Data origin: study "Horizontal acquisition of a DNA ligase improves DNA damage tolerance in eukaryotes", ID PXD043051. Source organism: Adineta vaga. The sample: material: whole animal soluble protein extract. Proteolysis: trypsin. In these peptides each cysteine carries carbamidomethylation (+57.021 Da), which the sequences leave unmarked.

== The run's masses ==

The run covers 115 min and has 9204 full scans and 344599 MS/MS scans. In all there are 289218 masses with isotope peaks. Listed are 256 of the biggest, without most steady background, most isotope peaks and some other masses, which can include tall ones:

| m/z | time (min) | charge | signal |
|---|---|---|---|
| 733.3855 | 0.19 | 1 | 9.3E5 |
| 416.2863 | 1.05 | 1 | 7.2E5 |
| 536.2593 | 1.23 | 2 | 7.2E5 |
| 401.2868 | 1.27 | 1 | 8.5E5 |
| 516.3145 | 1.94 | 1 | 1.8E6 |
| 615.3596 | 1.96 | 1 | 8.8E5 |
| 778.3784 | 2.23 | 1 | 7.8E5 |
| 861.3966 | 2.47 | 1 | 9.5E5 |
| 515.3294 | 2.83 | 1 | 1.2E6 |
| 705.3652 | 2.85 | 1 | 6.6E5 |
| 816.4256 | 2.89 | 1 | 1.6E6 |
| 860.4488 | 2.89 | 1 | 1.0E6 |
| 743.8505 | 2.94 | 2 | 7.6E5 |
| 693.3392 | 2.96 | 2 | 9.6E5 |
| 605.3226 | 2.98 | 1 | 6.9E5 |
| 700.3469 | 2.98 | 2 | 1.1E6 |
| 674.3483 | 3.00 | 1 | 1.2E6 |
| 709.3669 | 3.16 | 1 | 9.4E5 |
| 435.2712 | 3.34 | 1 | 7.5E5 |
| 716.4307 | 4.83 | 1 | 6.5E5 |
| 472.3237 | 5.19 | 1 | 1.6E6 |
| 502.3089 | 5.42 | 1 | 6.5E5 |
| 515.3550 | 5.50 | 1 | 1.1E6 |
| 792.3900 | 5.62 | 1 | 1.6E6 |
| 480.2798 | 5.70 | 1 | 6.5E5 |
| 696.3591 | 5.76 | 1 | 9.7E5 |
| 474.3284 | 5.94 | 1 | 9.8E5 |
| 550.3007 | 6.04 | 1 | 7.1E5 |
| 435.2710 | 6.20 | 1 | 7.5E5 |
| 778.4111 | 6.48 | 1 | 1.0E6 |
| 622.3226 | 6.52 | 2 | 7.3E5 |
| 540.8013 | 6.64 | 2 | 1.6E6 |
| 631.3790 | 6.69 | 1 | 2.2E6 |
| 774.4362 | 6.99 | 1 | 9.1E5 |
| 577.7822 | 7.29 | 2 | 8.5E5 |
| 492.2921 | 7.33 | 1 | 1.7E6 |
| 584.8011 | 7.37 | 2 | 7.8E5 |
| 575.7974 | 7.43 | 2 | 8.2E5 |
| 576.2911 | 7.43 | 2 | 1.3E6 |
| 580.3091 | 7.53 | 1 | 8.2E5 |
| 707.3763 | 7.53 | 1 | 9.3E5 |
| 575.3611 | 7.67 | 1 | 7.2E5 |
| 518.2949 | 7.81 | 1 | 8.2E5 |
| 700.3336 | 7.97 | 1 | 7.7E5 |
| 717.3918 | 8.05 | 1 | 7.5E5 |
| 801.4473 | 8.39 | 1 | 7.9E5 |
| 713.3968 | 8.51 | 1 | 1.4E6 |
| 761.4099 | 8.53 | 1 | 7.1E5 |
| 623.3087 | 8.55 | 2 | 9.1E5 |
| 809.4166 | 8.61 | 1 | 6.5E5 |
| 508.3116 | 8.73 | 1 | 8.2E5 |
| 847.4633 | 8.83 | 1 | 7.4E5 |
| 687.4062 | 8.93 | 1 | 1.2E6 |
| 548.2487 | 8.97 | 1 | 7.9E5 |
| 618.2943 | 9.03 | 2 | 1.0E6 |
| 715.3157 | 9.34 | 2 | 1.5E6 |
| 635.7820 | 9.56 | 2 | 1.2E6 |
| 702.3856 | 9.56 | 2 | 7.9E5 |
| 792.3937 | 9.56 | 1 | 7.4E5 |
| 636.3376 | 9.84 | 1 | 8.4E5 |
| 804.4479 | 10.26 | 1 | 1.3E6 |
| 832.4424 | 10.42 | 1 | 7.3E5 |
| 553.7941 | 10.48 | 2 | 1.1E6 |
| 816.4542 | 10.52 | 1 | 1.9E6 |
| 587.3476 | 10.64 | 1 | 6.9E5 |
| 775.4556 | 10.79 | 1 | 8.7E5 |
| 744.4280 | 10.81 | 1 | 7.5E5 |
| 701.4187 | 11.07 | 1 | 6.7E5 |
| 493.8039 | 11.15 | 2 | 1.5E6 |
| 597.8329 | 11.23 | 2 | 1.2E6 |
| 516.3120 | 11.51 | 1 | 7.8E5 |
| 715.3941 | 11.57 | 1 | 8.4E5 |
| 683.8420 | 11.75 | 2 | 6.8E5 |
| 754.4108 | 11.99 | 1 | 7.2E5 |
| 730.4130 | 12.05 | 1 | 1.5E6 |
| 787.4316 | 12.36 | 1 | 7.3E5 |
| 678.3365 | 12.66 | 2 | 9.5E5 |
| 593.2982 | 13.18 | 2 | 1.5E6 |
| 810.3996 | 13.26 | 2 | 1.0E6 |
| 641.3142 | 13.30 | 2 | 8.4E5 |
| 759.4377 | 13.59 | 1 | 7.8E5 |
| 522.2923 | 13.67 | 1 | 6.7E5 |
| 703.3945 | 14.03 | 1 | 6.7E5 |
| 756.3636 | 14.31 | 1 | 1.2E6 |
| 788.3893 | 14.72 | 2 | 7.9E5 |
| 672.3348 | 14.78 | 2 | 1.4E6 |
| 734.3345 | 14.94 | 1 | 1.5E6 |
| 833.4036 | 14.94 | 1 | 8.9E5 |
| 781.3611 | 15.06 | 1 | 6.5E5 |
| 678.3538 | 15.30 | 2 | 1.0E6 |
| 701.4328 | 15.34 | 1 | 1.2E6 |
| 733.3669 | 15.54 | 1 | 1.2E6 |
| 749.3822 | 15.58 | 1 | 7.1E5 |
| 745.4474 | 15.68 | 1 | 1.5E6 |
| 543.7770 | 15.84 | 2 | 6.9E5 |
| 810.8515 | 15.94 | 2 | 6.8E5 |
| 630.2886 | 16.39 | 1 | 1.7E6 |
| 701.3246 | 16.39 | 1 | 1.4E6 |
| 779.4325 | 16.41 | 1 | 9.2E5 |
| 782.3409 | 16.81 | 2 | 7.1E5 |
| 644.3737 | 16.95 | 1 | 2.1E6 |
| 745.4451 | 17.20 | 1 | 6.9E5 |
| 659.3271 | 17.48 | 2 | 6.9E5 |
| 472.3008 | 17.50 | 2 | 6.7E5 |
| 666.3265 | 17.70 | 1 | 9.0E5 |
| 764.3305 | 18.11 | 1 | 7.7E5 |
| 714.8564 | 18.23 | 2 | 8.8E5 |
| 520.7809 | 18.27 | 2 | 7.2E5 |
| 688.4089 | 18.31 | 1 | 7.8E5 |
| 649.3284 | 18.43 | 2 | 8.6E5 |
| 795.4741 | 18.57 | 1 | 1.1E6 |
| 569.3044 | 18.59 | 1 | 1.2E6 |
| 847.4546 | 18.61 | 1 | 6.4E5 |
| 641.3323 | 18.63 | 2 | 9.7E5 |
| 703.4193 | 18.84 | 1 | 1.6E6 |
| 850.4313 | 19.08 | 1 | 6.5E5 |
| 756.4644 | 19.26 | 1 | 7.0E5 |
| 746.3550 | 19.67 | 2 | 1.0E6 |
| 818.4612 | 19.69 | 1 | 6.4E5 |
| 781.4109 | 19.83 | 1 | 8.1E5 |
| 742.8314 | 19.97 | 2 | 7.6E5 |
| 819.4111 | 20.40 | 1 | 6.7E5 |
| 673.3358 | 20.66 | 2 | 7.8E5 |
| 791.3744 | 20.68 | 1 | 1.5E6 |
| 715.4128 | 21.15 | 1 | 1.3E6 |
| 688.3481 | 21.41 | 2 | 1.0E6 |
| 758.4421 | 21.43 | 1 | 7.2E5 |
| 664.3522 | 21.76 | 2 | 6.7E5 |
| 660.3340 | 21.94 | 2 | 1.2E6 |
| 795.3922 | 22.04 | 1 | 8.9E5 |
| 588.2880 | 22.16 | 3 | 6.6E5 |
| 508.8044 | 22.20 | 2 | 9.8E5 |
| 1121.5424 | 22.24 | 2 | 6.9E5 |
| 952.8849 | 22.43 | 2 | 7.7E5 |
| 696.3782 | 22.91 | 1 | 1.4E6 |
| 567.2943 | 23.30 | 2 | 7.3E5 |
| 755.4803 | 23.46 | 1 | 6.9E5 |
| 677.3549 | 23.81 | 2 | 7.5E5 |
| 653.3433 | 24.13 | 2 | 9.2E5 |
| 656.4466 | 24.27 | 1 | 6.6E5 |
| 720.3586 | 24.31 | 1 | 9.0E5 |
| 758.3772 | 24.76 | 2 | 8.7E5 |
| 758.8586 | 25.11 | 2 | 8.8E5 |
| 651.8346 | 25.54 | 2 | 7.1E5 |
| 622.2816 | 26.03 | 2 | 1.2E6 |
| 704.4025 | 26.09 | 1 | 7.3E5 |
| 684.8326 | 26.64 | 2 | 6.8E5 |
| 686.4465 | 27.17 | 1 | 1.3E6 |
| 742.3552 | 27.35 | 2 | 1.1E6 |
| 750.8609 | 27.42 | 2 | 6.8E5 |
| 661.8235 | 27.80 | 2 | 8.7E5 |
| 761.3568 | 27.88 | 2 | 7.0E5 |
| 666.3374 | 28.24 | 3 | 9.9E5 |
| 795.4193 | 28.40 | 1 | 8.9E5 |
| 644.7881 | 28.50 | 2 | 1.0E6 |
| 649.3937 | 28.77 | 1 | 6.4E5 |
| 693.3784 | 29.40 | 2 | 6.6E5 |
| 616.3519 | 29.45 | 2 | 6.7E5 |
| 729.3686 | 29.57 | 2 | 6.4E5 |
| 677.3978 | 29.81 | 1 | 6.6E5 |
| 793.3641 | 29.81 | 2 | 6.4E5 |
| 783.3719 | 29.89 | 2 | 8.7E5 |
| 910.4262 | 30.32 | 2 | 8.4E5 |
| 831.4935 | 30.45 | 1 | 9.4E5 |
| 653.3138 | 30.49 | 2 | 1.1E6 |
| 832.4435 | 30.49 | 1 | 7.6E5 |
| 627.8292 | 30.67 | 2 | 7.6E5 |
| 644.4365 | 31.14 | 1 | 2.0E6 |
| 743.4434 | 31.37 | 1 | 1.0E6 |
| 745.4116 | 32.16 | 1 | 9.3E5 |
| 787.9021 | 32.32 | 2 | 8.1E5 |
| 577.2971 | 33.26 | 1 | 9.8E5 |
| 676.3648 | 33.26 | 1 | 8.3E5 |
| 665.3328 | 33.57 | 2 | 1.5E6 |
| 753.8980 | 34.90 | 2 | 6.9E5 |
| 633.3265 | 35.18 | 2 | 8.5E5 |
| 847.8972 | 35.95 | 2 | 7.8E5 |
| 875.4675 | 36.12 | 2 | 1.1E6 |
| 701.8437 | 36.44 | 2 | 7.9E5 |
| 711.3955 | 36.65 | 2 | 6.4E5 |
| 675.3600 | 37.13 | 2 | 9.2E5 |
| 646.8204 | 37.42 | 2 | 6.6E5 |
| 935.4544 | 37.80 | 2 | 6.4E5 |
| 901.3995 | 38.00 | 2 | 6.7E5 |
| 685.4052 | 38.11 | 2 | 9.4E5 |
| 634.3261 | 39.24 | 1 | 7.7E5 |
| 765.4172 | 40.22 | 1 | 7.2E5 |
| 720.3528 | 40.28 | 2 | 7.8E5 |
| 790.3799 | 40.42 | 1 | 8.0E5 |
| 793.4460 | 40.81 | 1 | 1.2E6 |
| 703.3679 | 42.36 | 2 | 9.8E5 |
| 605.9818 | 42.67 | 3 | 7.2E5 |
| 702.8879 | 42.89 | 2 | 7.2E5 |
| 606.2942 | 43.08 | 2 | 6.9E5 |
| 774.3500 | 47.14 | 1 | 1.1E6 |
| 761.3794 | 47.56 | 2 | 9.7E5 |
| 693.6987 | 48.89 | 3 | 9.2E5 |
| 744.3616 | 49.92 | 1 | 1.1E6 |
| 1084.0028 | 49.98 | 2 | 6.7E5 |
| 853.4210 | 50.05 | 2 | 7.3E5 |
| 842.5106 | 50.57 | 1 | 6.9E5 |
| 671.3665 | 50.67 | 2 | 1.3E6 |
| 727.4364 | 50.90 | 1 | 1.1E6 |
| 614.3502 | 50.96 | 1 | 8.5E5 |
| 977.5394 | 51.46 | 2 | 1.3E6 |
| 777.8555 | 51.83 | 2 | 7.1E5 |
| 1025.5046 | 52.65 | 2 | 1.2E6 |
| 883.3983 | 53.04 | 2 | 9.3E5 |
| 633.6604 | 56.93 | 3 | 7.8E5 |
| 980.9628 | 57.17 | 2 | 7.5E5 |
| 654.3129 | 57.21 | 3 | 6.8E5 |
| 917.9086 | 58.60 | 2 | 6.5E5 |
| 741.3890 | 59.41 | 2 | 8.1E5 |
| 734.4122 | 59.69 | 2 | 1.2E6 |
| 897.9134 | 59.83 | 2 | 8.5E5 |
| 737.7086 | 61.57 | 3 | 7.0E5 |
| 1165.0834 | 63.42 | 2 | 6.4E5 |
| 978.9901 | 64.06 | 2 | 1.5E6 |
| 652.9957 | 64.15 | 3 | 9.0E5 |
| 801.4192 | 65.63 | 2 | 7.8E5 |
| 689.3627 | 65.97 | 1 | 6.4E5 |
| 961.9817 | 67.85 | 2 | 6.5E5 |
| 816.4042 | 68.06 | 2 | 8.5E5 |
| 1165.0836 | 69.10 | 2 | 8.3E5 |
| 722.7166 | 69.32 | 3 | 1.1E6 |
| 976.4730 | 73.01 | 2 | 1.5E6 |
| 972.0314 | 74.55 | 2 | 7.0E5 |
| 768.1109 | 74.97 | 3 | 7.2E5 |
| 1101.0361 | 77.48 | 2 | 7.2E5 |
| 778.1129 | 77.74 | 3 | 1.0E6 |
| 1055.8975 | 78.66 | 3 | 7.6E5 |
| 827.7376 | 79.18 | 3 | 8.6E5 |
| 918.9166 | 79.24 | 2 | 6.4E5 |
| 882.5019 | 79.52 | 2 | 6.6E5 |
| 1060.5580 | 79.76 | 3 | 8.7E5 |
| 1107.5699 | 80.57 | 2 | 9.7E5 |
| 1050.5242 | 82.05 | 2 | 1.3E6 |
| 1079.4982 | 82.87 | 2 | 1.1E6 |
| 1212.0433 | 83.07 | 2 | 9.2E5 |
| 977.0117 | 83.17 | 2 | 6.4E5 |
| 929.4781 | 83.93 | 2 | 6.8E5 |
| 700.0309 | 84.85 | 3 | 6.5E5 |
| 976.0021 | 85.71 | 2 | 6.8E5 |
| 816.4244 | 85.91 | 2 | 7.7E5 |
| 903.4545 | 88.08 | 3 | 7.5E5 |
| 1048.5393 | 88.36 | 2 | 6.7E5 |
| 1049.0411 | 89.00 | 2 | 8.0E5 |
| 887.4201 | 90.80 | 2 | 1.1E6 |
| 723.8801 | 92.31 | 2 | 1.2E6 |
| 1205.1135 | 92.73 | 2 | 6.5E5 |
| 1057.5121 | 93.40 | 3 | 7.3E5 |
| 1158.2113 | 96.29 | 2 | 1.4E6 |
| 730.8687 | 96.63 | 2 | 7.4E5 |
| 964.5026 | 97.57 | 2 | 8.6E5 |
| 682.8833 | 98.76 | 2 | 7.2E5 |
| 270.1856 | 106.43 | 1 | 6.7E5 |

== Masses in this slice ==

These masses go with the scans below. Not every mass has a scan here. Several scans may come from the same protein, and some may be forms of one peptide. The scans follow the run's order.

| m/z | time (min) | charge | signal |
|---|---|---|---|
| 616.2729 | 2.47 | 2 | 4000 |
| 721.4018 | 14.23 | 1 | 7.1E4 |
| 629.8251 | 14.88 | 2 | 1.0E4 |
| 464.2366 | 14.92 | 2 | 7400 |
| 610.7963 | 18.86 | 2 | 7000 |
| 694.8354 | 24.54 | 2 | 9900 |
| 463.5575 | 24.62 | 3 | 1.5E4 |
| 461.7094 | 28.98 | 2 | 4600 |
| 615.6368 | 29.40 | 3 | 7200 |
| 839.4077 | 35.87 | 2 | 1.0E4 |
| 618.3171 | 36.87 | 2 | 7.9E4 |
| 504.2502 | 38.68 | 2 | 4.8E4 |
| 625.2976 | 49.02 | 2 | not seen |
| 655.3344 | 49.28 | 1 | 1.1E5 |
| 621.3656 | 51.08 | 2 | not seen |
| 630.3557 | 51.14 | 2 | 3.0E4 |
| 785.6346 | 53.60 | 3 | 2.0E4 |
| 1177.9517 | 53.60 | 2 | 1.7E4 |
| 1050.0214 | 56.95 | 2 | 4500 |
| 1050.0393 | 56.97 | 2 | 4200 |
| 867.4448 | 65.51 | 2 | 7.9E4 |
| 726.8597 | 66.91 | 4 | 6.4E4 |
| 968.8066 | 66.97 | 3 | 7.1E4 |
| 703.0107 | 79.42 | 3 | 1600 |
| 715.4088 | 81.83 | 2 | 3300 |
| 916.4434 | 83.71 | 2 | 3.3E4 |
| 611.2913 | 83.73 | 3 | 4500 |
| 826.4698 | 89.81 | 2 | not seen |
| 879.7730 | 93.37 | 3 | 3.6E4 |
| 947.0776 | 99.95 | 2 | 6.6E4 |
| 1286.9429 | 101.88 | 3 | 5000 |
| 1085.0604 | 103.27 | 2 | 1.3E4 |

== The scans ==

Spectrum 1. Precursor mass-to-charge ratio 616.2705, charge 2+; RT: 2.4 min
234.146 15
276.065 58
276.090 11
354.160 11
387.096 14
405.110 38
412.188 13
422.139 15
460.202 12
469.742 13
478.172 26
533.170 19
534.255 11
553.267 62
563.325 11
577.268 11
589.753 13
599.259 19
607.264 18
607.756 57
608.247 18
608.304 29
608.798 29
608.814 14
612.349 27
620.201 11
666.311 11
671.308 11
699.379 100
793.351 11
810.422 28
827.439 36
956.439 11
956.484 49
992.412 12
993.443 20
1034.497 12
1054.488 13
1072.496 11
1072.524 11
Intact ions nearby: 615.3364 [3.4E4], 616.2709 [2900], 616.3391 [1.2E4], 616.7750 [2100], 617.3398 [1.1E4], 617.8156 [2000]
Fragment ions:
276.065	b2
387.096	b3-H2O
405.110	b3
469.742	y8-H2O(2+)
533.170	b4
607.264	precursor-H2O(2+)
607.756	precursor-NH3(2+)
612.349	y5
620.201	b5
699.379	y6
827.439	y7
956.484	y8
1054.488	y9-NH3
ID: CDEQSTNHLK (prob. 85%); else CDEQTTNHVK (prob. 5%)
Different peptides fit this precursor.
Protein: polynucleotide adenylyltransferase (BJG266_LOCUS11421, A0A814AYD8, Adineta steineri)

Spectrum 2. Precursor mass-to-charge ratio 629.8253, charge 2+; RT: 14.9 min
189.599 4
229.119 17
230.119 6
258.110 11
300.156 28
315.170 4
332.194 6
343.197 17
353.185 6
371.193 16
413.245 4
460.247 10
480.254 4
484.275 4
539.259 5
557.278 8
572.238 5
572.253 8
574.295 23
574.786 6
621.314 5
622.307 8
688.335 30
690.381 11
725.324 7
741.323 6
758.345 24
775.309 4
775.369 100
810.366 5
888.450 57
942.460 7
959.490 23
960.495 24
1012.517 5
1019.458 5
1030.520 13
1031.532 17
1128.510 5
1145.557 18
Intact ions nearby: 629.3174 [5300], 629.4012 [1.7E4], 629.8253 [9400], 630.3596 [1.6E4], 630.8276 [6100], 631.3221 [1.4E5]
Fragment ions:
229.119	b2
258.110	internal DAA
300.156	b3
315.170	y3-NH3
332.194	y3
343.197	a4
353.185	b4-H2O
371.193	b4
460.247	y4
480.254	y9(2+)
484.275	b5
574.295	y5
621.314	precursor-NH3(2+)
688.335	y6
758.345	y7-NH3
775.369	y7
888.450	y8
942.460	y9-NH3
959.490	y9
960.495	y9 M+1
1012.517	y10-H2O
1030.520	y10
1145.557	y11
ID: IDAALSNNQQGK (prob. 99%)
Protein: Heme haloperoxidase family profile domain-containing protein (JYZ213_LOCUS42784, A0A815SAH2, Adineta steineri)

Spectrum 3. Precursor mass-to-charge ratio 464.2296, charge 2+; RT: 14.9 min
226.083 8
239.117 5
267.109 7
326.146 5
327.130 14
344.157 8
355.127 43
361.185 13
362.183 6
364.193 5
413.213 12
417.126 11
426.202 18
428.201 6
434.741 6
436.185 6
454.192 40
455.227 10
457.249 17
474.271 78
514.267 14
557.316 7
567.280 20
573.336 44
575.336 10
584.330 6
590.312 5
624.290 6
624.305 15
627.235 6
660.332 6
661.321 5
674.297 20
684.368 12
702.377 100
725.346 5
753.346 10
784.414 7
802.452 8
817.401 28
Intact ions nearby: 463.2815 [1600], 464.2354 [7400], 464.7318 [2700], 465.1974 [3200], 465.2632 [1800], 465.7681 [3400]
Fragment ions:
226.083	b2
327.130	a3
344.157	y3-NH3
355.127	b3
361.185	y3
426.202	a4
436.185	b4-H2O
454.192	b4
455.227	precursor-H2O(2+)
474.271	y4
567.280	b5
573.336	y5
684.368	y6-H2O
702.377	y6
725.346	a7
753.346	b7
ID: [Gln->pyro-Glu]-QNEVLEGR (prob. 98%)
Protein: type I protein arginine methyltransferase (XAT740_LOCUS37587, A0A815QM16, Adineta ricciae)

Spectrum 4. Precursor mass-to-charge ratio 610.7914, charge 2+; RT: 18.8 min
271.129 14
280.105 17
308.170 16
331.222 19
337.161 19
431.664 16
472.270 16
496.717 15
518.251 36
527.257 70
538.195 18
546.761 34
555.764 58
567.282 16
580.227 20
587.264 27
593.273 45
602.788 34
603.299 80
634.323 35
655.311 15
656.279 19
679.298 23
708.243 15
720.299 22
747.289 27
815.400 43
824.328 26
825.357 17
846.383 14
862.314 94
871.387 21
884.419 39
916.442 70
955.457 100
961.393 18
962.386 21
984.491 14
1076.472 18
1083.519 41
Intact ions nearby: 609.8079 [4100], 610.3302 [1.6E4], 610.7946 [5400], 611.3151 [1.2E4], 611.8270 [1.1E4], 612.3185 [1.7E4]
Fragment ions:
337.161	b3
431.664	b7(2+)
538.195	internal YCDV
587.264	b5
634.323	y5
747.289	b6
862.314	b7
884.419	y7
955.457	y8
961.393	b8
1083.519	y9
ID: HQASYCDVIK (prob. 99%)
Protein: PX domain-containing protein (EDS130_LOCUS26287, A0A816A6N2, Adineta ricciae)

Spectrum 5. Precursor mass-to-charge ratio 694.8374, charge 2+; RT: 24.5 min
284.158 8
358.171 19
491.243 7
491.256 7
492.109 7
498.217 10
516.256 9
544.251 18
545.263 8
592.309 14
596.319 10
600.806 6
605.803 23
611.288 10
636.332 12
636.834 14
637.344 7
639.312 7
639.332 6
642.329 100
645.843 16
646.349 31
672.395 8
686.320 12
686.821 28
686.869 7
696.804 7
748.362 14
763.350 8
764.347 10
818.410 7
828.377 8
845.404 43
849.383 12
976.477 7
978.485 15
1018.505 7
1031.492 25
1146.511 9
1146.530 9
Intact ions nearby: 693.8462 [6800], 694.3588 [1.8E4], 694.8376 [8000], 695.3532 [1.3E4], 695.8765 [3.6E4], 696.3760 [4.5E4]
Fragment ions:
358.171	b3
498.217	y3
516.256	y7(2+)
544.251	b4
611.288	y4
686.320	precursor-NH3(2+)
748.362	y5
828.377	y6-NH3
845.404	y6
1031.492	y7
1146.511	y8
ID: NKDWPHLYCR (prob. 90%)
Protein: Mannosylglycerate hydrolase MGH1-like glycoside hydrolase domain-containing protein (EDS130_LOCUS7442, A0A813WPD2, Adineta ricciae)

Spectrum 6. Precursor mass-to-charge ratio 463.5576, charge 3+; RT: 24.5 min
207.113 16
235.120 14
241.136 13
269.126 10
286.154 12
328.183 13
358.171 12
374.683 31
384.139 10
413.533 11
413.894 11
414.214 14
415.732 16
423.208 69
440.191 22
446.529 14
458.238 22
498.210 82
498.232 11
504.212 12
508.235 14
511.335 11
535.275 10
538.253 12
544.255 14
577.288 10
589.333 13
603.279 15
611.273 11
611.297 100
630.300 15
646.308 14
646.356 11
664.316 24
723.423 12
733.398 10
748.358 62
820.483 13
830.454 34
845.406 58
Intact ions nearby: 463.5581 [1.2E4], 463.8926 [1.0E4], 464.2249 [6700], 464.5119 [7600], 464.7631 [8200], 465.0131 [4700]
The same neutral mass as scan 5, in a different charge state and at about the same time. Recurring here: scan 5's b3, b4, y3, y4, y5 and y6.
Fragment ions:
235.120	internal PH
358.171	b3
374.683	y5(2+)
414.214	internal HLY
423.208	y6(2+)
498.210	y3
544.255	b4
611.297	y4
748.358	y5
845.406	y6
ID: NKDWPHLYCR (prob. 99%)
Protein: Mannosylglycerate hydrolase MGH1-like glycoside hydrolase domain-containing protein (EDS130_LOCUS7442, A0A813WPD2, Adineta ricciae)

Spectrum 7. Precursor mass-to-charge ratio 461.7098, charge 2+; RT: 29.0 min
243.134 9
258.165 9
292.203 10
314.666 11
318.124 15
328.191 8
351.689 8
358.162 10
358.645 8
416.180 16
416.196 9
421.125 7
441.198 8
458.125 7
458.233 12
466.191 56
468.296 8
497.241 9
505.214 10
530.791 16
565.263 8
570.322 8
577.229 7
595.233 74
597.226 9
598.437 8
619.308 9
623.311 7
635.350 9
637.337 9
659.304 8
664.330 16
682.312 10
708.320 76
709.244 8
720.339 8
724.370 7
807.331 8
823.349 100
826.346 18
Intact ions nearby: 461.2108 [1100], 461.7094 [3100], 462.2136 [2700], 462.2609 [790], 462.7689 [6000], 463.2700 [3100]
Fragment ions:
243.134	internal LE
318.124	y2-NH3
328.191	b3
358.162	internal DLE
421.125	internal EMC
466.191	y3
577.229	y4-H2O
595.233	y4
708.320	y5
823.349	y6
ID: VDLEMCR (prob. 85%); else other (prob. 15%)
Protein: phenylalanine--tRNA ligase (IZO911_LOCUS1040, A0A813MAS9, Adineta steineri)

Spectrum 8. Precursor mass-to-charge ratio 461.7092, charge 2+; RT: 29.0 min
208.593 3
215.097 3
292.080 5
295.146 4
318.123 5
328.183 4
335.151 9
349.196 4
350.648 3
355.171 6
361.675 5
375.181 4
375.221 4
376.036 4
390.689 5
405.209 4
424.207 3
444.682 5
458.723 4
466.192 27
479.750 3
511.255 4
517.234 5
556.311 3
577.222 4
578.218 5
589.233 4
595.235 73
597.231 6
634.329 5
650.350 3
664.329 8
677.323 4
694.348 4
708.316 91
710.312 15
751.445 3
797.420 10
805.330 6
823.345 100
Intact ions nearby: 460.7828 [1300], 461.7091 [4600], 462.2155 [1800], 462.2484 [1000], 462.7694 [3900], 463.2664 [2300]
The same precursor as scan 7 and at about the same time. The peaks in common include scan 7's b3, y3, y4, y5 and y6.
Fragment ions:
292.080	internal MC
318.123	y2-NH3
328.183	b3
335.151	y2
466.192	y3
577.222	y4-H2O
595.235	y4
708.316	y5
805.330	y6-H2O
823.345	y6
ID: VDLEMCR (prob. 95%)
Protein: phenylalanine--tRNA ligase (IZO911_LOCUS1040, A0A813MAS9, Adineta steineri)

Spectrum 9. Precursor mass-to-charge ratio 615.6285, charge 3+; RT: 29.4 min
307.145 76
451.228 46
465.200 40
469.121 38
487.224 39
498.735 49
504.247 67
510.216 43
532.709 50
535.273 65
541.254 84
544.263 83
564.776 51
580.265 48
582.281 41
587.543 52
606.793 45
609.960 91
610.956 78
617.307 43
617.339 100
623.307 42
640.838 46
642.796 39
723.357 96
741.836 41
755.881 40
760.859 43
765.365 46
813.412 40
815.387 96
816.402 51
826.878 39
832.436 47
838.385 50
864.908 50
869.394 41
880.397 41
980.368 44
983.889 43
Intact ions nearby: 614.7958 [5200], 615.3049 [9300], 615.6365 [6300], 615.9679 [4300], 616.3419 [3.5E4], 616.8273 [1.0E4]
Fragment ions:
307.145	y2
504.247	y9(2+)
541.254	b9(2+)
609.960	precursor-NH3(3+)
617.307	y6-H2O
760.859	b14-H2O(2+)
815.387	y14(2+)
838.385	b7
ID: TNADHWIKDETVGACK (prob. 85%); else other (prob. 15%)
Protein: Uncharacterized protein (EDS130_LOCUS4791, A0A813SS30, Adineta ricciae)

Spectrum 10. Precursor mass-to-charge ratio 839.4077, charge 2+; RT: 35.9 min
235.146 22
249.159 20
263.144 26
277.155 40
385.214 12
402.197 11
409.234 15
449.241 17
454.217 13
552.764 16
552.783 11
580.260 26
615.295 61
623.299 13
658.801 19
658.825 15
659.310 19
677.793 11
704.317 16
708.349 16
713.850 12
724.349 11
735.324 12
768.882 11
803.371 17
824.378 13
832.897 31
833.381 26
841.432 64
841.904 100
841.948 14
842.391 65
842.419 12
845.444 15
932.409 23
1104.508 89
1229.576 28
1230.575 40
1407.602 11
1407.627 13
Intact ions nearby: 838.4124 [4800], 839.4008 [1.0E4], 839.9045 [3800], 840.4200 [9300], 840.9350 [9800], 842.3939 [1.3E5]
Fragment ions:
235.146	a2
263.144	b2
409.234	y3
449.241	b4
615.295	y10(2+)
658.801	y11(2+)
708.349	y12(2+)
803.371	y6
932.409	y7
1229.576	y10
1230.575	y10 M+1
ID: VYVSPSIEYCAHPR (prob. 90%)
Protein: Uncharacterized protein (JYZ213_LOCUS35826, A0A815I9P9, Adineta steineri)

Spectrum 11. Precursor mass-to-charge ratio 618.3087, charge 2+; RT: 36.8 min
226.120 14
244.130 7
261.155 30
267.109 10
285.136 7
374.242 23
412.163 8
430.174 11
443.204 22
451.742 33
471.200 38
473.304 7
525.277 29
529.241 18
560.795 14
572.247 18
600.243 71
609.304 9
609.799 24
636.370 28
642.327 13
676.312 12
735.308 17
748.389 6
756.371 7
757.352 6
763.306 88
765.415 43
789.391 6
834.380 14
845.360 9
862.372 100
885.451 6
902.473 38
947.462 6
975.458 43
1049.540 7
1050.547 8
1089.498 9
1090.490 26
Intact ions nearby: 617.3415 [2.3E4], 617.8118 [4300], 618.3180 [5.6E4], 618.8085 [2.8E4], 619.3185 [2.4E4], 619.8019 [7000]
Fragment ions:
244.130	y2-NH3
261.155	y2
267.109	internal HE
285.136	internal FH
374.242	y3
412.163	internal HEY-H2O
430.174	internal HEY
443.204	a4
451.742	y7(2+)
471.200	b4
473.304	y4
525.277	y8(2+)
529.241	internal HEYV
560.795	y9(2+)
572.247	a5
600.243	b5
609.304	precursor-H2O(2+)
609.799	precursor-NH3(2+)
636.370	y5
735.308	a6
748.389	y6-NH3
763.306	b6
765.415	y6
834.380	a7
862.372	b7
885.451	y7-NH3
902.473	y7
947.462	a8
975.458	b8
1049.540	y8
1050.547	y8 M+1
1089.498	b9
ID: DAFHEYVINK (prob. 99%)
Protein: a variant or close relative of Mannosylglycerate hydrolase MGH1-like glycoside hydrolase domain-containing protein (EDS130_LOCUS7442, A0A813WPD2, Adineta ricciae)

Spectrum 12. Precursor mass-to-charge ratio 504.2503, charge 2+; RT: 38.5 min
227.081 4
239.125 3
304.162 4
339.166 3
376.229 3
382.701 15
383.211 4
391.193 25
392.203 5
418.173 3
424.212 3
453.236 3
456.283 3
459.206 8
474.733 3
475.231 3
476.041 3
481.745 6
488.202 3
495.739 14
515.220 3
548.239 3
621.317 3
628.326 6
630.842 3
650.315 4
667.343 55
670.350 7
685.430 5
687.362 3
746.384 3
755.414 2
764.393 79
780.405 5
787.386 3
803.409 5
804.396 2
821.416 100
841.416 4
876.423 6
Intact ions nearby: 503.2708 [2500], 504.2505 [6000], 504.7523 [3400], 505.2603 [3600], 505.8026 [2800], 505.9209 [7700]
Fragment ions:
304.162	y2
382.701	y6(2+)
391.193	y3
495.739	precursor-NH3(2+)
650.315	y5-NH3
667.343	y5
746.384	y6-H2O
764.393	y6
803.409	y7-H2O
804.396	y7-NH3
821.416	y7
ID: WGPYLSER (prob. 90%)
Protein: Mannosylglycerate hydrolase MGH1-like glycoside hydrolase domain-containing protein (EDS130_LOCUS7442, A0A813WPD2, Adineta ricciae)

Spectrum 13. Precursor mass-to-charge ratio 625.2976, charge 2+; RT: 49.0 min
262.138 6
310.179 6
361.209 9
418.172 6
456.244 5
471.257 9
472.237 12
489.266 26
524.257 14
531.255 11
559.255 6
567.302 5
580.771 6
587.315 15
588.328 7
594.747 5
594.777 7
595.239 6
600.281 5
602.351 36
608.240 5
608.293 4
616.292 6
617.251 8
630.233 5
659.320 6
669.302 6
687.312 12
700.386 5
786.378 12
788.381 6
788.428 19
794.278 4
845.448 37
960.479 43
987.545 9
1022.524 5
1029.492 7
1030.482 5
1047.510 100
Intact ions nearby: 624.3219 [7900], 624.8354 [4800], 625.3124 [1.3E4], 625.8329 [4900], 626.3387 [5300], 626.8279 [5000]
Fragment ions:
262.138	y2
361.209	y3
456.244	internal LQVD
471.257	y4-H2O
472.237	y4-NH3
489.266	y4
524.257	y9(2+)
580.771	y10-H2O(2+)
602.351	y5
616.292	precursor-H2O(2+)
630.233	b6-H2O
788.428	y6
845.448	y7
960.479	y8
1029.492	y9-H2O
1030.482	y9-NH3
1047.510	y9
ID: AMSS[Formyl]GWLQVDK (prob. 90%)
Protein: phenylalanine--tRNA ligase (IZO911_LOCUS1040, A0A813MAS9, Adineta steineri)

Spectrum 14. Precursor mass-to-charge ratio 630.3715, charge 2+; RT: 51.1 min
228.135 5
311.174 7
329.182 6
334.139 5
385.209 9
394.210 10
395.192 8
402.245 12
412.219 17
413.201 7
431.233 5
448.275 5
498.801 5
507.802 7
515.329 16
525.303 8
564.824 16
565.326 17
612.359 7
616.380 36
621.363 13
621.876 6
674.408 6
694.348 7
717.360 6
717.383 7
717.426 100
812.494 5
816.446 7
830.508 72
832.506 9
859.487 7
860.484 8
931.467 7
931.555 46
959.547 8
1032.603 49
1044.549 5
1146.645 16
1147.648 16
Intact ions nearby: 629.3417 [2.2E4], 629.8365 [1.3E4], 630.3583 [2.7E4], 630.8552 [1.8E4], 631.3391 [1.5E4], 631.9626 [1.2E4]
Fragment ions:
228.135	b2
311.174	b3-H2O
329.182	b3
402.245	y3
412.219	b4-H2O
413.201	b4-NH3
507.802	y9-H2O(2+)
515.329	y4
525.303	b5-H2O
564.824	y10-H2O(2+)
565.326	y10-H2O(2+) M+1
616.380	y5
621.363	precursor-H2O(2+)
717.426	y6
812.494	y7-H2O
830.508	y7
931.555	y8
1032.603	y9
1146.645	y10
1147.648	y10 M+1
ID: LNTTLTTLNLR (prob. 50%); else INTTLTTLNLR (prob. 50%)
Mass alone cannot separate the I and L versions.
Protein: Ion transport domain-containing protein (EDS130_LOCUS29677, A0A814FTL4, Adineta ricciae)

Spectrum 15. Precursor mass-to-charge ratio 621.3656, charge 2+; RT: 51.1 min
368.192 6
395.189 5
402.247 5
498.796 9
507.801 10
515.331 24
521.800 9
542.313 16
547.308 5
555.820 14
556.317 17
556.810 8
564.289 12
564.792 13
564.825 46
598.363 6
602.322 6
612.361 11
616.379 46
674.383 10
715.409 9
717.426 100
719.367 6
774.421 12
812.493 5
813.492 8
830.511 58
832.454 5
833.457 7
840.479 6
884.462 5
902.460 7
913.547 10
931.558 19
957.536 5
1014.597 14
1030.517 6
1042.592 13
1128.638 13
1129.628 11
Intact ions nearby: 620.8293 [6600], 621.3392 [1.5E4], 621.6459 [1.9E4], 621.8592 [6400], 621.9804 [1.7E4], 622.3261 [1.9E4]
Fragment ions:
395.189	b4-NH3
402.247	y3
498.796	y9-H2O(2+)
507.801	y9(2+)
515.331	y4
555.820	y10-H2O(2+)
556.317	y10-H2O(2+) M+1
564.825	y10(2+)
598.363	y5-H2O
612.361	precursor-H2O(2+)
616.379	y5
717.426	y6
812.493	y7-H2O
813.492	y7-NH3
830.511	y7
840.479	b8
913.547	y8-H2O
931.558	y8
1014.597	y9
1128.638	y10
ID: LNT[Dehydrated]TLTTLNLR (prob. 45%); else INT[Dehydrated]TLTTLNLR (prob. 45%); else other (prob. 10%)
Mass alone cannot separate the I and L versions.
Protein: Ion transport domain-containing protein (EDS130_LOCUS29677, A0A814FTL4, Adineta ricciae)

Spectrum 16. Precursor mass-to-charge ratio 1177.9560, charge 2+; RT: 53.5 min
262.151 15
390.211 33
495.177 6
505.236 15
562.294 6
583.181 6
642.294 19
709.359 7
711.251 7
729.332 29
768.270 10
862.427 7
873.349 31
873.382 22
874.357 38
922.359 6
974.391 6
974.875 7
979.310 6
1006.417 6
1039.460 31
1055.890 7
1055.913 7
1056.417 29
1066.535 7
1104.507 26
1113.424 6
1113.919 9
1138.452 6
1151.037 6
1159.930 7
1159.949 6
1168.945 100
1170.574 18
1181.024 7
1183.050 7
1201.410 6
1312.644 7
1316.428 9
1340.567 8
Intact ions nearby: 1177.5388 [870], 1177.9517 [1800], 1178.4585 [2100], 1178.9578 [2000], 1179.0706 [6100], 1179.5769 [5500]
Fragment ions:
262.151	y2
390.211	y3
495.177	b4
505.236	y4
642.294	y5
711.251	b6
729.332	y6
768.270	b7
873.349	y14(2+)
922.359	y15-NH3(2+)
974.391	y16(2+)
1039.460	y8
1055.913	y17(2+)
1113.424	y18(2+)
1113.919	y18(2+) M+1
1168.945	precursor-H2O(2+)
1201.410	b10
1316.428	b11
1340.567	y10
ID: EDYSDTGSCWDYFSHDQSR (prob. 99%)
Protein: Mannosylglycerate hydrolase MGH1-like glycoside hydrolase domain-containing protein (EDS130_LOCUS7442, A0A813WPD2, Adineta ricciae)

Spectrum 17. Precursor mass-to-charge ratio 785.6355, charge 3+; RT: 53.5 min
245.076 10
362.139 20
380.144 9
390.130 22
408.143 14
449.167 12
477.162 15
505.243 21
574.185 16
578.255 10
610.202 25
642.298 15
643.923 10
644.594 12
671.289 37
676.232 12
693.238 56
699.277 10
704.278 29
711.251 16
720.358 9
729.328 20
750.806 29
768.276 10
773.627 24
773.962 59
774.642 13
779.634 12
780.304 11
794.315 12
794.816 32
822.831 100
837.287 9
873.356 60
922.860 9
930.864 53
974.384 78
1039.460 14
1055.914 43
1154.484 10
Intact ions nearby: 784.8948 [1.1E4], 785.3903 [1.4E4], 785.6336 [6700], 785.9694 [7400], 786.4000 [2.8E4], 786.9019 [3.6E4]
Same neutral mass as scan 16, in a different charge state and at about the same time. Shared peaks include scan 16's b7, y4, y5, y6, y8, y14(2+), y16(2+) and y17(2+).
Fragment ions:
245.076	b2
380.144	a3
390.130	b3-H2O
408.143	b3
477.162	b4-H2O
505.243	y4
610.202	b5
642.298	y5
693.238	b6-H2O
704.278	y17(3+)
711.251	b6
729.328	y6
750.806	y11(2+)
768.276	b7
779.634	precursor-H2O(3+)
794.315	y12(2+)
822.831	y13(2+)
837.287	b8-H2O
873.356	y14(2+)
930.864	y15(2+)
974.384	y16(2+)
1039.460	y8
1055.914	y17(2+)
1154.484	y9
ID: EDYSDTGSCWDYFSHDQSR (prob. 99%)
Protein: Mannosylglycerate hydrolase MGH1-like glycoside hydrolase domain-containing protein (EDS130_LOCUS7442, A0A813WPD2, Adineta ricciae)

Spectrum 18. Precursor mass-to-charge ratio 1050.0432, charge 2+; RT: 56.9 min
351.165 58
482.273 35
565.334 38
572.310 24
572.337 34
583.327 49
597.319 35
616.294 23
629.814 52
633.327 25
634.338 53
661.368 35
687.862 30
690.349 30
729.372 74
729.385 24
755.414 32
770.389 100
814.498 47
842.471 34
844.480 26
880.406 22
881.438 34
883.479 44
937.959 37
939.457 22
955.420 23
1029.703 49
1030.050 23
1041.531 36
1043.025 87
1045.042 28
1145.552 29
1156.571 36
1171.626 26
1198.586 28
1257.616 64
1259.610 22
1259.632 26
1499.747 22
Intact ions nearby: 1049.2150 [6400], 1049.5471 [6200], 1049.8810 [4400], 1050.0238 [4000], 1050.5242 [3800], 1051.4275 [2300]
Fragment ions:
616.294	y6-NH3
633.327	y6
729.372	b7
770.389	y7
842.471	b8
883.479	y8
1041.531	y10
1145.552	b11
1156.571	y11
1198.586	b12-H2O
1257.616	y12
1499.747	y14
ID: LINSATELTDSAIHSVSGQR (prob. 90%)
Protein: Uncharacterized protein (EDS130_LOCUS4791, A0A813SS30, Adineta ricciae)

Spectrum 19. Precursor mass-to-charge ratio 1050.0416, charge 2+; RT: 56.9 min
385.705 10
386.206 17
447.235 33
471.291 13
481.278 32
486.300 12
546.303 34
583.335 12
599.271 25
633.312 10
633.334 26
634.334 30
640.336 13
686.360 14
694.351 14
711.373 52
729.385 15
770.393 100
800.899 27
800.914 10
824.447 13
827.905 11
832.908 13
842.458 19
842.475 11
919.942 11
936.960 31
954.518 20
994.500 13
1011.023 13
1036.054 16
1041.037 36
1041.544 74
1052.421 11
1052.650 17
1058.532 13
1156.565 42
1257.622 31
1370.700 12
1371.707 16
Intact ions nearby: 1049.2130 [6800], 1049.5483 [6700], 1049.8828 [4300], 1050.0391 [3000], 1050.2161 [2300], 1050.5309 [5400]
Same precursor as scan 18 and at about the same time. Recurring here: scan 18's b7, b8, y6, y7, y10, y11 and y12.
Fragment ions:
386.206	internal INSA
447.235	y4
481.278	b5-H2O
546.303	y5
633.334	y6
711.373	b7-H2O
729.385	b7
770.393	y7
800.899	y15(2+)
824.447	b8-H2O
827.905	y16-NH3(2+)
842.458	b8
936.960	y18(2+)
954.518	y9
1041.037	precursor-H2O(2+)
1041.544	y10
1058.532	b10
1156.565	y11
1257.622	y12
1370.700	y13
1371.707	y13 M+1
ID: LINSATELTDSAIHSVSGQR (prob. 99%)
Protein: Uncharacterized protein (EDS130_LOCUS4791, A0A813SS30, Adineta ricciae)

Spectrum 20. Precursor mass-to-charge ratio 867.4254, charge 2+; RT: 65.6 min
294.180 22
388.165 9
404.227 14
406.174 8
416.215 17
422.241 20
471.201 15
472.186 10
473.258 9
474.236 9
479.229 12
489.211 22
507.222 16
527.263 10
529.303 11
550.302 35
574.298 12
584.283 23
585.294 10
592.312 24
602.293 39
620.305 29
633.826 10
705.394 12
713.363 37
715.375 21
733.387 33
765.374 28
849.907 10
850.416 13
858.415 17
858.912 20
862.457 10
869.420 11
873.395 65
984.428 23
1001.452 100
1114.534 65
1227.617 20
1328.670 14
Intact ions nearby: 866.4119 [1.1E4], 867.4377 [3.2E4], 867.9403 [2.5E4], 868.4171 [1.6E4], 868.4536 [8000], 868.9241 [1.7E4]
Fragment ions:
294.180	y2
388.165	b5-H2O
404.227	y3-H2O
406.174	b5
422.241	y3
479.229	a6
489.211	b6-H2O
507.222	b6
550.302	y4
592.312	a7
602.293	b7-H2O
620.305	b7
705.394	a8
713.363	y5
715.375	b8-H2O
733.387	b8
765.374	y13(2+)
858.415	precursor-H2O(2+)
858.912	precursor-NH3(2+)
873.395	y6
984.428	y7-NH3
1001.452	y7
1114.534	y8
1227.617	y9
1328.670	y10
ID: GFGGSTLLQCYQQFK (prob. 99%)
Protein: SGNH hydrolase-type esterase domain-containing protein (EDS130_LOCUS22296, A0A814SHG1, Adineta ricciae)

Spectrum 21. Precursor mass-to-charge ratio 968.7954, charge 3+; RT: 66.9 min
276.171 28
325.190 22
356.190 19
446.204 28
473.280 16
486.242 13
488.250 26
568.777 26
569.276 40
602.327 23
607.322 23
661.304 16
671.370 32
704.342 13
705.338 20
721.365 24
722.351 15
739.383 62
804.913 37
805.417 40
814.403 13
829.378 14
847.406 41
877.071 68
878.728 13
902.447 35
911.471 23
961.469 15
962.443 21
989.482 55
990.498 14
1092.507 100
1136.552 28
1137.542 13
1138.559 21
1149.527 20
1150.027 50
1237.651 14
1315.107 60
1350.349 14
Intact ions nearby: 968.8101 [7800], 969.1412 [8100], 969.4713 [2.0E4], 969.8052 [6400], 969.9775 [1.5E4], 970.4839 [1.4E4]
Fragment ions:
276.171	b2
446.204	internal PAYN
473.280	y4
486.242	y8-H2O(2+)
568.777	y9(2+)
602.327	y5
607.322	b5
704.342	b6-NH3
721.365	b6
722.351	y6-NH3
739.383	y6
847.406	y14(2+)
877.071	y22(3+)
902.447	y7
962.443	y16(2+)
989.482	y8
1092.507	y18(2+)
1136.552	y9
1149.527	y19(2+)
1150.027	y19(2+) M+1
1315.107	y22(2+)
ID: FKPAYNPYTEPSMEIFSYHEGLQR (prob. 90%)
Protein: phenylalanine--tRNA ligase (IZO911_LOCUS1040, A0A813MAS9, Adineta steineri)

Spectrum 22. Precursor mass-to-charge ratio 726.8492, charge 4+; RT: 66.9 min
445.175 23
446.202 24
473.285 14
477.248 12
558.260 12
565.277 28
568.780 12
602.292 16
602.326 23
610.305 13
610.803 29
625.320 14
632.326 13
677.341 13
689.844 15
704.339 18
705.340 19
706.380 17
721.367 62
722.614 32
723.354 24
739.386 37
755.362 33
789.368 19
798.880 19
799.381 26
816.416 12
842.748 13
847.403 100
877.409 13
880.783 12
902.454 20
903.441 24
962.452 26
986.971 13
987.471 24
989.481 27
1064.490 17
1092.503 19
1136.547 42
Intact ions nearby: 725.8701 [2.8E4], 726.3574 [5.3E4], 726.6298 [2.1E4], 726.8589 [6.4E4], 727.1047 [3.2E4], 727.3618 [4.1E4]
The same neutral mass as scan 21, at another charge and at about the same time. The peaks in common include that scan's y6, y7, y8, y9, y9(2+), y14(2+), y16(2+) and y18(2+).
Fragment ions:
445.175	internal EPSM
446.202	internal PAYN
473.285	y4
558.260	internal PSMEI
565.277	y14(3+)
568.780	y9(2+)
602.326	y5
625.320	y10(2+)
689.844	y11(2+)
704.339	b6-NH3
721.367	b6
739.386	y6
755.362	y12(2+)
798.880	y13(2+)
799.381	y13(2+) M+1
847.403	y14(2+)
902.454	y7
962.452	y16(2+)
989.481	y8
1092.503	y18(2+)
1136.547	y9
ID: FKPAYNPYTEPSMEIFSYHEGLQR (prob. 99%)
Protein: phenylalanine--tRNA ligase (IZO911_LOCUS1040, A0A813MAS9, Adineta steineri)

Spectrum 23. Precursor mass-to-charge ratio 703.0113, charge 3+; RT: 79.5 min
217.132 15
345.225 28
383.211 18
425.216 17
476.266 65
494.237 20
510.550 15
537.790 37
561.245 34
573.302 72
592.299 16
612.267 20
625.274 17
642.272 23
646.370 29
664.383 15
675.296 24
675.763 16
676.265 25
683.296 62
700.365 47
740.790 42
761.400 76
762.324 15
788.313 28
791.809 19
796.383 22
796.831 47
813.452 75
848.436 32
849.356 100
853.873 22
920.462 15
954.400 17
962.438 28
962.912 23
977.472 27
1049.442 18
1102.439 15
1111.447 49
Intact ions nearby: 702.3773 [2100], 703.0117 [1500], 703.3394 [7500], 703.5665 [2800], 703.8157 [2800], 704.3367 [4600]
Fragment ions:
537.790	b9(2+)
561.245	y4
573.302	b10(2+)
675.296	y5
700.365	b6
762.324	y6
813.452	b7
849.356	y7
962.438	y8
ID: RDDLSLLFNAISSNCPQ[Deamidated]R (prob. 80%); else RDDLSLLFNAISSN[Deamidated]CPQR (prob. 10%)
The fragments leave the site open.
Protein: Uncharacterized protein (EDS130_LOCUS4791, A0A813SS30, Adineta ricciae)

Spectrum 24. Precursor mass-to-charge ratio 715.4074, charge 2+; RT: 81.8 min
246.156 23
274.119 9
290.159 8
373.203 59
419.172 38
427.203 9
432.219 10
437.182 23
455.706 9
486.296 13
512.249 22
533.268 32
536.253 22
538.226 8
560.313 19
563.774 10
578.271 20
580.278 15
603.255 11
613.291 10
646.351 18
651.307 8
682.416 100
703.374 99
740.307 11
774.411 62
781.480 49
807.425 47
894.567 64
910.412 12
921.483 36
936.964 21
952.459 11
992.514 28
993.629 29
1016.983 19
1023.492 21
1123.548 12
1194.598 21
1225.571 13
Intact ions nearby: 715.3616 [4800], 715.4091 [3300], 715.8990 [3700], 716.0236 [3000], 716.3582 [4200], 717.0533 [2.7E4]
Fragment ions:
373.203	y3
419.172	b3-H2O
437.182	b3
486.296	y4
536.253	b4
682.416	y6
781.480	y7
894.567	y8
993.629	y9
ID: YSWVIVPVLPEK (prob. 99%)
Protein: PX domain-containing protein (EDS130_LOCUS26287, A0A816A6N2, Adineta ricciae)
Looks chimeric with: ICVLDDHVAMAFAGLTADAR, charge 3, m/z 716.02; its peaks: y2 246.156, y4 432.219, y5 533.268, y6 646.351, y7 703.374, y8 774.411, y9 921.483, b8 952.459, y10 992.514, b9 1023.492, y12 1194.598, b11 1225.571

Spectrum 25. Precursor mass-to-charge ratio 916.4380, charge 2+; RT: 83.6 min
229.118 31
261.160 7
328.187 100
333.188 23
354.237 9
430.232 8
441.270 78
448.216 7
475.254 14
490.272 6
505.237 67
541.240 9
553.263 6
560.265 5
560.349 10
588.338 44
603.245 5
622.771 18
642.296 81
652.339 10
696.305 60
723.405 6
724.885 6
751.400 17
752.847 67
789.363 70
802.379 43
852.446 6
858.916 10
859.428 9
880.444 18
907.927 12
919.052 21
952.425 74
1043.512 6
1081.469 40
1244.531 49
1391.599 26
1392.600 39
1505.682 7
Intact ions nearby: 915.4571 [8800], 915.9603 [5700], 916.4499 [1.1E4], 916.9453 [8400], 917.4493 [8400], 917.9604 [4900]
Fragment ions:
229.118	b2
261.160	internal LF
328.187	b3
333.188	y3
441.270	b4
448.216	y4
505.237	y5
541.240	y9(2+)
553.263	internal LFYE
588.338	b5
603.245	internal FYEY
622.771	y10(2+)
642.296	y6
696.305	y11(2+)
723.405	a6
751.400	b6
752.847	y12(2+)
789.363	y7
802.379	y13(2+)
852.446	a7
858.916	y14(2+)
880.444	b7
907.927	precursor-NH3(2+)
952.425	y8
1043.512	b8
1081.469	y9
1244.531	y10
1391.599	y11
1392.600	y11 M+1
ID: DLVLFYEYFHGDTGR (prob. 99%)
Protein: Mannosylglycerate hydrolase MGH1-like glycoside hydrolase domain-containing protein (EDS130_LOCUS7442, A0A813WPD2, Adineta ricciae)

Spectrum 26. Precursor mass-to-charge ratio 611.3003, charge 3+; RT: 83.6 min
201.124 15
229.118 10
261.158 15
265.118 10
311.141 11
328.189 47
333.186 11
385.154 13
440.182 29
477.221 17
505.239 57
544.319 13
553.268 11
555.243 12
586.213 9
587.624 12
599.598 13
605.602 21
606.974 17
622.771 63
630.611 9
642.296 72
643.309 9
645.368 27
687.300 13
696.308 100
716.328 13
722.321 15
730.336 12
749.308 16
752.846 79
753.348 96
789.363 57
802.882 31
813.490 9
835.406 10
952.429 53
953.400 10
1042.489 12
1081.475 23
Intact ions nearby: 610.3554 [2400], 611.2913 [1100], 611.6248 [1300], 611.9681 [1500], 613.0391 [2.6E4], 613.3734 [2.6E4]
The same neutral mass as scan 25, at another charge and at about the same time. Shared peaks include scan 25's y5, y6, y7, y8, y9, y10(2+), y11(2+) and y12(2+).
Fragment ions:
201.124	a2
229.118	b2
261.158	internal LF
311.141	internal FY
328.189	b3
333.186	y3
440.182	internal FYE
505.239	y5
553.268	internal LFYE
622.771	y10(2+)
642.296	y6
687.300	y11-H2O(2+)
696.308	y11(2+)
752.846	y12(2+)
753.348	y12(2+) M+1
789.363	y7
952.429	y8
1081.475	y9
ID: DLVLFYEYFHGDTGR (prob. 90%)
Protein: Mannosylglycerate hydrolase MGH1-like glycoside hydrolase domain-containing protein (EDS130_LOCUS7442, A0A813WPD2, Adineta ricciae)

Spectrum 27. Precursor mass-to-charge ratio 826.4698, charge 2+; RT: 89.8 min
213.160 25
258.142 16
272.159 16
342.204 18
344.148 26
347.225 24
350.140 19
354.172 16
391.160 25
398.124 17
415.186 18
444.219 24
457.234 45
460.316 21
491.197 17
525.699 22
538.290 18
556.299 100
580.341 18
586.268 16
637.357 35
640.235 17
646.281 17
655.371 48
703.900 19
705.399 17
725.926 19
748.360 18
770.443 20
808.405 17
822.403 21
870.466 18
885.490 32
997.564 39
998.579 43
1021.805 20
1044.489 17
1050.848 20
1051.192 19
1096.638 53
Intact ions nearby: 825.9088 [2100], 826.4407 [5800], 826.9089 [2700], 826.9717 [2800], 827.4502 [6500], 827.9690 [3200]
Fragment ions:
213.160	b2
342.204	b3
344.148	internal VED
347.225	y3
457.234	b4
460.316	y4
538.290	b5-H2O
556.299	b5
770.443	y6
1096.638	y9
ID: LVEDVIVNYFIVTK (prob. 85%); else LVEDVVINYFIVTK (prob. 10%)
The peaks leave doubt about the order of one residue pair.
Protein: phenylalanine--tRNA ligase (IZO911_LOCUS1040, A0A813MAS9, Adineta steineri)

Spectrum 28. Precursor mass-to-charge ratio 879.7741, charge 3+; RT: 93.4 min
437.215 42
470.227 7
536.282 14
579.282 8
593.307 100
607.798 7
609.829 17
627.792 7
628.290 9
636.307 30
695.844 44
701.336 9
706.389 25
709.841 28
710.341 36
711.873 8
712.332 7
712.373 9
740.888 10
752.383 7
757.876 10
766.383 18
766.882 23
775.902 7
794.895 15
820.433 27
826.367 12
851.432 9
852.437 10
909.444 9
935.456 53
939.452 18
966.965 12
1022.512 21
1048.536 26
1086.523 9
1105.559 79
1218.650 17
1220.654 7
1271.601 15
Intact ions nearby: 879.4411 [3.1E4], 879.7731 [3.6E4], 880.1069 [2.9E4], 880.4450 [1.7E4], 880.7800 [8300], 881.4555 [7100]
Fragment ions:
437.215	y3
536.282	y4
593.307	y5
609.829	y11(2+)
627.792	b12-H2O(2+)
628.290	b12-NH3(2+)
701.336	b13-H2O(2+)
706.389	y6
710.341	b13(2+)
711.873	y13(2+)
712.373	y13(2+) M+1
757.876	b14-H2O(2+)
766.882	b14(2+)
775.902	y15(2+)
820.433	y7
909.444	b17(2+)
935.456	y8
1048.536	y9
1105.559	y10
1218.650	y11
ID: KDP[Oxidation]NNQNLFAGGFLGLDNIGVFDR (prob. 30%); else other (prob. 70%)
Protein: Mannosylglycerate hydrolase MGH1-like glycoside hydrolase domain-containing protein (EDS130_LOCUS7442, A0A813WPD2, Adineta ricciae), if the peptide is right

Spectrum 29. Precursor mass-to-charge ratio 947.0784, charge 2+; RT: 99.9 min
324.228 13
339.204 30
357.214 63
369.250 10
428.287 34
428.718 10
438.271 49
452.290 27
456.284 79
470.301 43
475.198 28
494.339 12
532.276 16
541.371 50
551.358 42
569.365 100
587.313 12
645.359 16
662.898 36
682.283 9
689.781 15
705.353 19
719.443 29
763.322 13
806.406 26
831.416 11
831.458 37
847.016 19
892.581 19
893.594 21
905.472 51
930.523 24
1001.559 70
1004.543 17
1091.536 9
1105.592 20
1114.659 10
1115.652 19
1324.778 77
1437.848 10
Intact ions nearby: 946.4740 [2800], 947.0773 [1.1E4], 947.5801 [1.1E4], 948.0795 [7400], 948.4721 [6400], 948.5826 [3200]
Fragment ions: no ion series assigned
ID: unknown

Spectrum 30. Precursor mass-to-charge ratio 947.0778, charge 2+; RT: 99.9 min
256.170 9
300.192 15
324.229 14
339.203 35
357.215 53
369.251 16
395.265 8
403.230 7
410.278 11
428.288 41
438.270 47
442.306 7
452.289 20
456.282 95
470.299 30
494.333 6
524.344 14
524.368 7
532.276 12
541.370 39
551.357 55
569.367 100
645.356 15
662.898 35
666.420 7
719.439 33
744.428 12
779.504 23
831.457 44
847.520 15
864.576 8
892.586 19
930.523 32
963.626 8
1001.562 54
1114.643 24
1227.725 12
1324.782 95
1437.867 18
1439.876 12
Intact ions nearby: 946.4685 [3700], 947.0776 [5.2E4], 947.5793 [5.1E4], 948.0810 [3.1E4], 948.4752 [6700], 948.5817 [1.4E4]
Fragment ions: no ion series assigned
ID: unknown

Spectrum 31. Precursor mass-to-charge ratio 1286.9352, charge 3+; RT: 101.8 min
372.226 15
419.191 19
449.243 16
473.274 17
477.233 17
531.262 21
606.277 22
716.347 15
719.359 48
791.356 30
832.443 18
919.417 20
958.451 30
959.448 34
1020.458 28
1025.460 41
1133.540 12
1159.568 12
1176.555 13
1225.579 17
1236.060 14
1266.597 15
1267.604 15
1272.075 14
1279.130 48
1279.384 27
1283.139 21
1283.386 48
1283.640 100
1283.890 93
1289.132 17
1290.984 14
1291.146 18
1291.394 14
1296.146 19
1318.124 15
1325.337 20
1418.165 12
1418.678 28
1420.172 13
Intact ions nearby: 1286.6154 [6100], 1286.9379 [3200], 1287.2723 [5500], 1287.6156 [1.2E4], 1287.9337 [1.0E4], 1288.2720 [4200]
Fragment ions:
372.226	y3
473.274	y4
1266.597	y21(2+)
ID: QIFLEMGFTEMPTNNYVENSFWNFDALFTPQK (prob. 35%); else other (prob. 65%)
Protein: phenylalanine--tRNA ligase (IZO911_LOCUS1040, A0A813MAS9, Adineta steineri), if the peptide is right
Looks chimeric with: YAFATFDRDNNGTIDFTEFMLAIALTQSGDLDER, charge 3, m/z 1286.60; its peaks: y3 419.191, y7 791.356, y8 919.417, y9 1020.458, y10 1133.540

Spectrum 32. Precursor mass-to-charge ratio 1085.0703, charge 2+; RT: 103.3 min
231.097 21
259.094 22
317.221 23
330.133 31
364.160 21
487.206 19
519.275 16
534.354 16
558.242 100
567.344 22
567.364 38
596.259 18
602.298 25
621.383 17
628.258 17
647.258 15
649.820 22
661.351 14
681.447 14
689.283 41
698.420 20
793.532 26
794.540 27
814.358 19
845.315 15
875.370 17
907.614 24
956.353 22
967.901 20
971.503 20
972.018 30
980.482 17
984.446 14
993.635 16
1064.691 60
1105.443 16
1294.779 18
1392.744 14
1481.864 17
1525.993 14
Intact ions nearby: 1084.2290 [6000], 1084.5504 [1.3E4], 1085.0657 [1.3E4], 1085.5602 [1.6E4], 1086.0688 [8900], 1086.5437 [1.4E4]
Fragment ions:
317.221	y3
330.133	internal EEA
487.206	b4
558.242	b5
567.364	y5
689.283	b6
793.532	y7
875.370	b7
993.635	y9
1064.691	y10
1105.443	b9
1294.779	y12
ID: DIEEAMWTEASILLHILGK (prob. 99%)
Protein: Heme haloperoxidase family profile domain-containing protein (JYZ213_LOCUS42784, A0A815SAH2, Adineta steineri)

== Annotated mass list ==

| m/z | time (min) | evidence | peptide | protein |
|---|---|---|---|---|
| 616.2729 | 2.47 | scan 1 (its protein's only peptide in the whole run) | CDEQSTNHLK | polynucleotide adenylyltransferase (A0A814AYD8) (rests on one peptide) |
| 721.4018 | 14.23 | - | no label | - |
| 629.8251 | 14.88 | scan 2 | IDAALSNNQQGK | Heme haloperoxidase family profile domain-containing protein (A0A815SAH2) |
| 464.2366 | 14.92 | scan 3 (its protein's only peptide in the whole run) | [Gln->pyro-Glu]-QNEVLEGR | type I protein arginine methyltransferase (A0A815QM16) (rests on one peptide) |
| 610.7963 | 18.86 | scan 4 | HQASYCDVIK | PX domain-containing protein (A0A816A6N2) |
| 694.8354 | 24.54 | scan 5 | NKDWPHLYCR | Mannosylglycerate hydrolase MGH1-like glycoside hydrolase domain-containing protein (A0A813WPD2) |
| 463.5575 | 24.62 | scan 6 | NKDWPHLYCR | Mannosylglycerate hydrolase MGH1-like glycoside hydrolase domain-containing protein (A0A813WPD2) |
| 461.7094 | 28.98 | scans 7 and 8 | VDLEMCR | phenylalanine--tRNA ligase (A0A813MAS9) |
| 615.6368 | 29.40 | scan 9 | TNADHWIKDETVGACK | Uncharacterized protein (A0A813SS30) |
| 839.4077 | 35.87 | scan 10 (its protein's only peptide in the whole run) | VYVSPSIEYCAHPR | Uncharacterized protein (A0A815I9P9) (rests on one peptide) |
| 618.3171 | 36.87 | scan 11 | DAFHEYVINK | a variant or close relative of Mannosylglycerate hydrolase MGH1-like glycoside hydrolase domain-containing protein (A0A813WPD2) |
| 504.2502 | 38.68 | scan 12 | WGPYLSER | Mannosylglycerate hydrolase MGH1-like glycoside hydrolase domain-containing protein (A0A813WPD2) |
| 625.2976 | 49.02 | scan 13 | AMSS[Formyl]GWLQVDK | phenylalanine--tRNA ligase (A0A813MAS9) |
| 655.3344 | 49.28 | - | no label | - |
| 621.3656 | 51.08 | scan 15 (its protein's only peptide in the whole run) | LNT[Dehydrated]TLTTLNLR (I or L uncertain) | Ion transport domain-containing protein (A0A814FTL4) (rests on one peptide) |
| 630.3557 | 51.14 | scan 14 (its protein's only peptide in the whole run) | LNTTLTTLNLR (I or L uncertain) | Ion transport domain-containing protein (A0A814FTL4) (rests on one peptide) |
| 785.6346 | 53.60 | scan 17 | EDYSDTGSCWDYFSHDQSR | Mannosylglycerate hydrolase MGH1-like glycoside hydrolase domain-containing protein (A0A813WPD2) |
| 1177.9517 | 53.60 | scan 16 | EDYSDTGSCWDYFSHDQSR | Mannosylglycerate hydrolase MGH1-like glycoside hydrolase domain-containing protein (A0A813WPD2) |
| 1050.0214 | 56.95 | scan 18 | LINSATELTDSAIHSVSGQR | Uncharacterized protein (A0A813SS30) |
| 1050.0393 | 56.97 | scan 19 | LINSATELTDSAIHSVSGQR | Uncharacterized protein (A0A813SS30) |
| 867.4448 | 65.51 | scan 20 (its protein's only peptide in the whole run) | GFGGSTLLQCYQQFK | SGNH hydrolase-type esterase domain-containing protein (A0A814SHG1) (rests on one peptide) |
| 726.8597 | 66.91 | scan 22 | FKPAYNPYTEPSMEIFSYHEGLQR | phenylalanine--tRNA ligase (A0A813MAS9) |
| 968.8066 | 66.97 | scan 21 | FKPAYNPYTEPSMEIFSYHEGLQR | phenylalanine--tRNA ligase (A0A813MAS9) |
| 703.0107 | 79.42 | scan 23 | RDDLSLLFNAISSNCPQ[Deamidated]R (site uncertain) | Uncharacterized protein (A0A813SS30) |
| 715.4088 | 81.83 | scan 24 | YSWVIVPVLPEK | PX domain-containing protein (A0A816A6N2) |
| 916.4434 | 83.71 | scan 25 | DLVLFYEYFHGDTGR | Mannosylglycerate hydrolase MGH1-like glycoside hydrolase domain-containing protein (A0A813WPD2) |
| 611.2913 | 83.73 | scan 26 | DLVLFYEYFHGDTGR | Mannosylglycerate hydrolase MGH1-like glycoside hydrolase domain-containing protein (A0A813WPD2) |
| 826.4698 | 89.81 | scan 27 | LVEDVIVNYFIVTK | phenylalanine--tRNA ligase (A0A813MAS9) |
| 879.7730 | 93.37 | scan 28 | KDP[Oxidation]NNQNLFAGGFLGLDNIGVFDR (only a guess) | Mannosylglycerate hydrolase MGH1-like glycoside hydrolase domain-containing protein (A0A813WPD2), if the peptide is right |
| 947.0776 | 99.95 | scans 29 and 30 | no label | - |
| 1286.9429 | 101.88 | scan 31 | QIFLEMGFTEMPTNNYVENSFWNFDALFTPQK (only a guess) | phenylalanine--tRNA ligase (A0A813MAS9), if the peptide is right |
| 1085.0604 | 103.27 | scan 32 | DIEEAMWTEASILLHILGK | Heme haloperoxidase family profile domain-containing protein (A0A815SAH2) |

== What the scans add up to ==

- Scans 2 and 32: 2 peptides of Heme haloperoxidase family profile domain-containing protein (JYZ213_LOCUS42784, A0A815SAH2, Adineta steineri). These scans cover residues 108-119 and 166-184 of its 233 residues.
- Scans 4 and 24: 2 peptides of PX domain-containing protein (EDS130_LOCUS26287, A0A816A6N2, Adineta ricciae). These scans cover residues 70-81 and 257-266 of its 403 residues.
- Scans 5, 6, 11, 12, 16, 17, 25 and 26: 5 peptides of Mannosylglycerate hydrolase MGH1-like glycoside hydrolase domain-containing protein (EDS130_LOCUS7442, A0A813WPD2, Adineta ricciae) or of its close relatives. Scan 28 may belong here too.
- Scans 7, 8, 13, 21, 22 and 27: 4 peptides of phenylalanine--tRNA ligase (IZO911_LOCUS1040, A0A813MAS9, Adineta steineri). These scans cover residues 125-135, 181-194, 422-445 and 499-505 of its 519 residues. Scan 31 may belong here too.
- Scans 9, 18, 19 and 23: 3 peptides of Uncharacterized protein (EDS130_LOCUS4791, A0A813SS30, Adineta ricciae). These scans cover residues 231-248, 2736-2755 and 3526-3541 of its 3604 residues.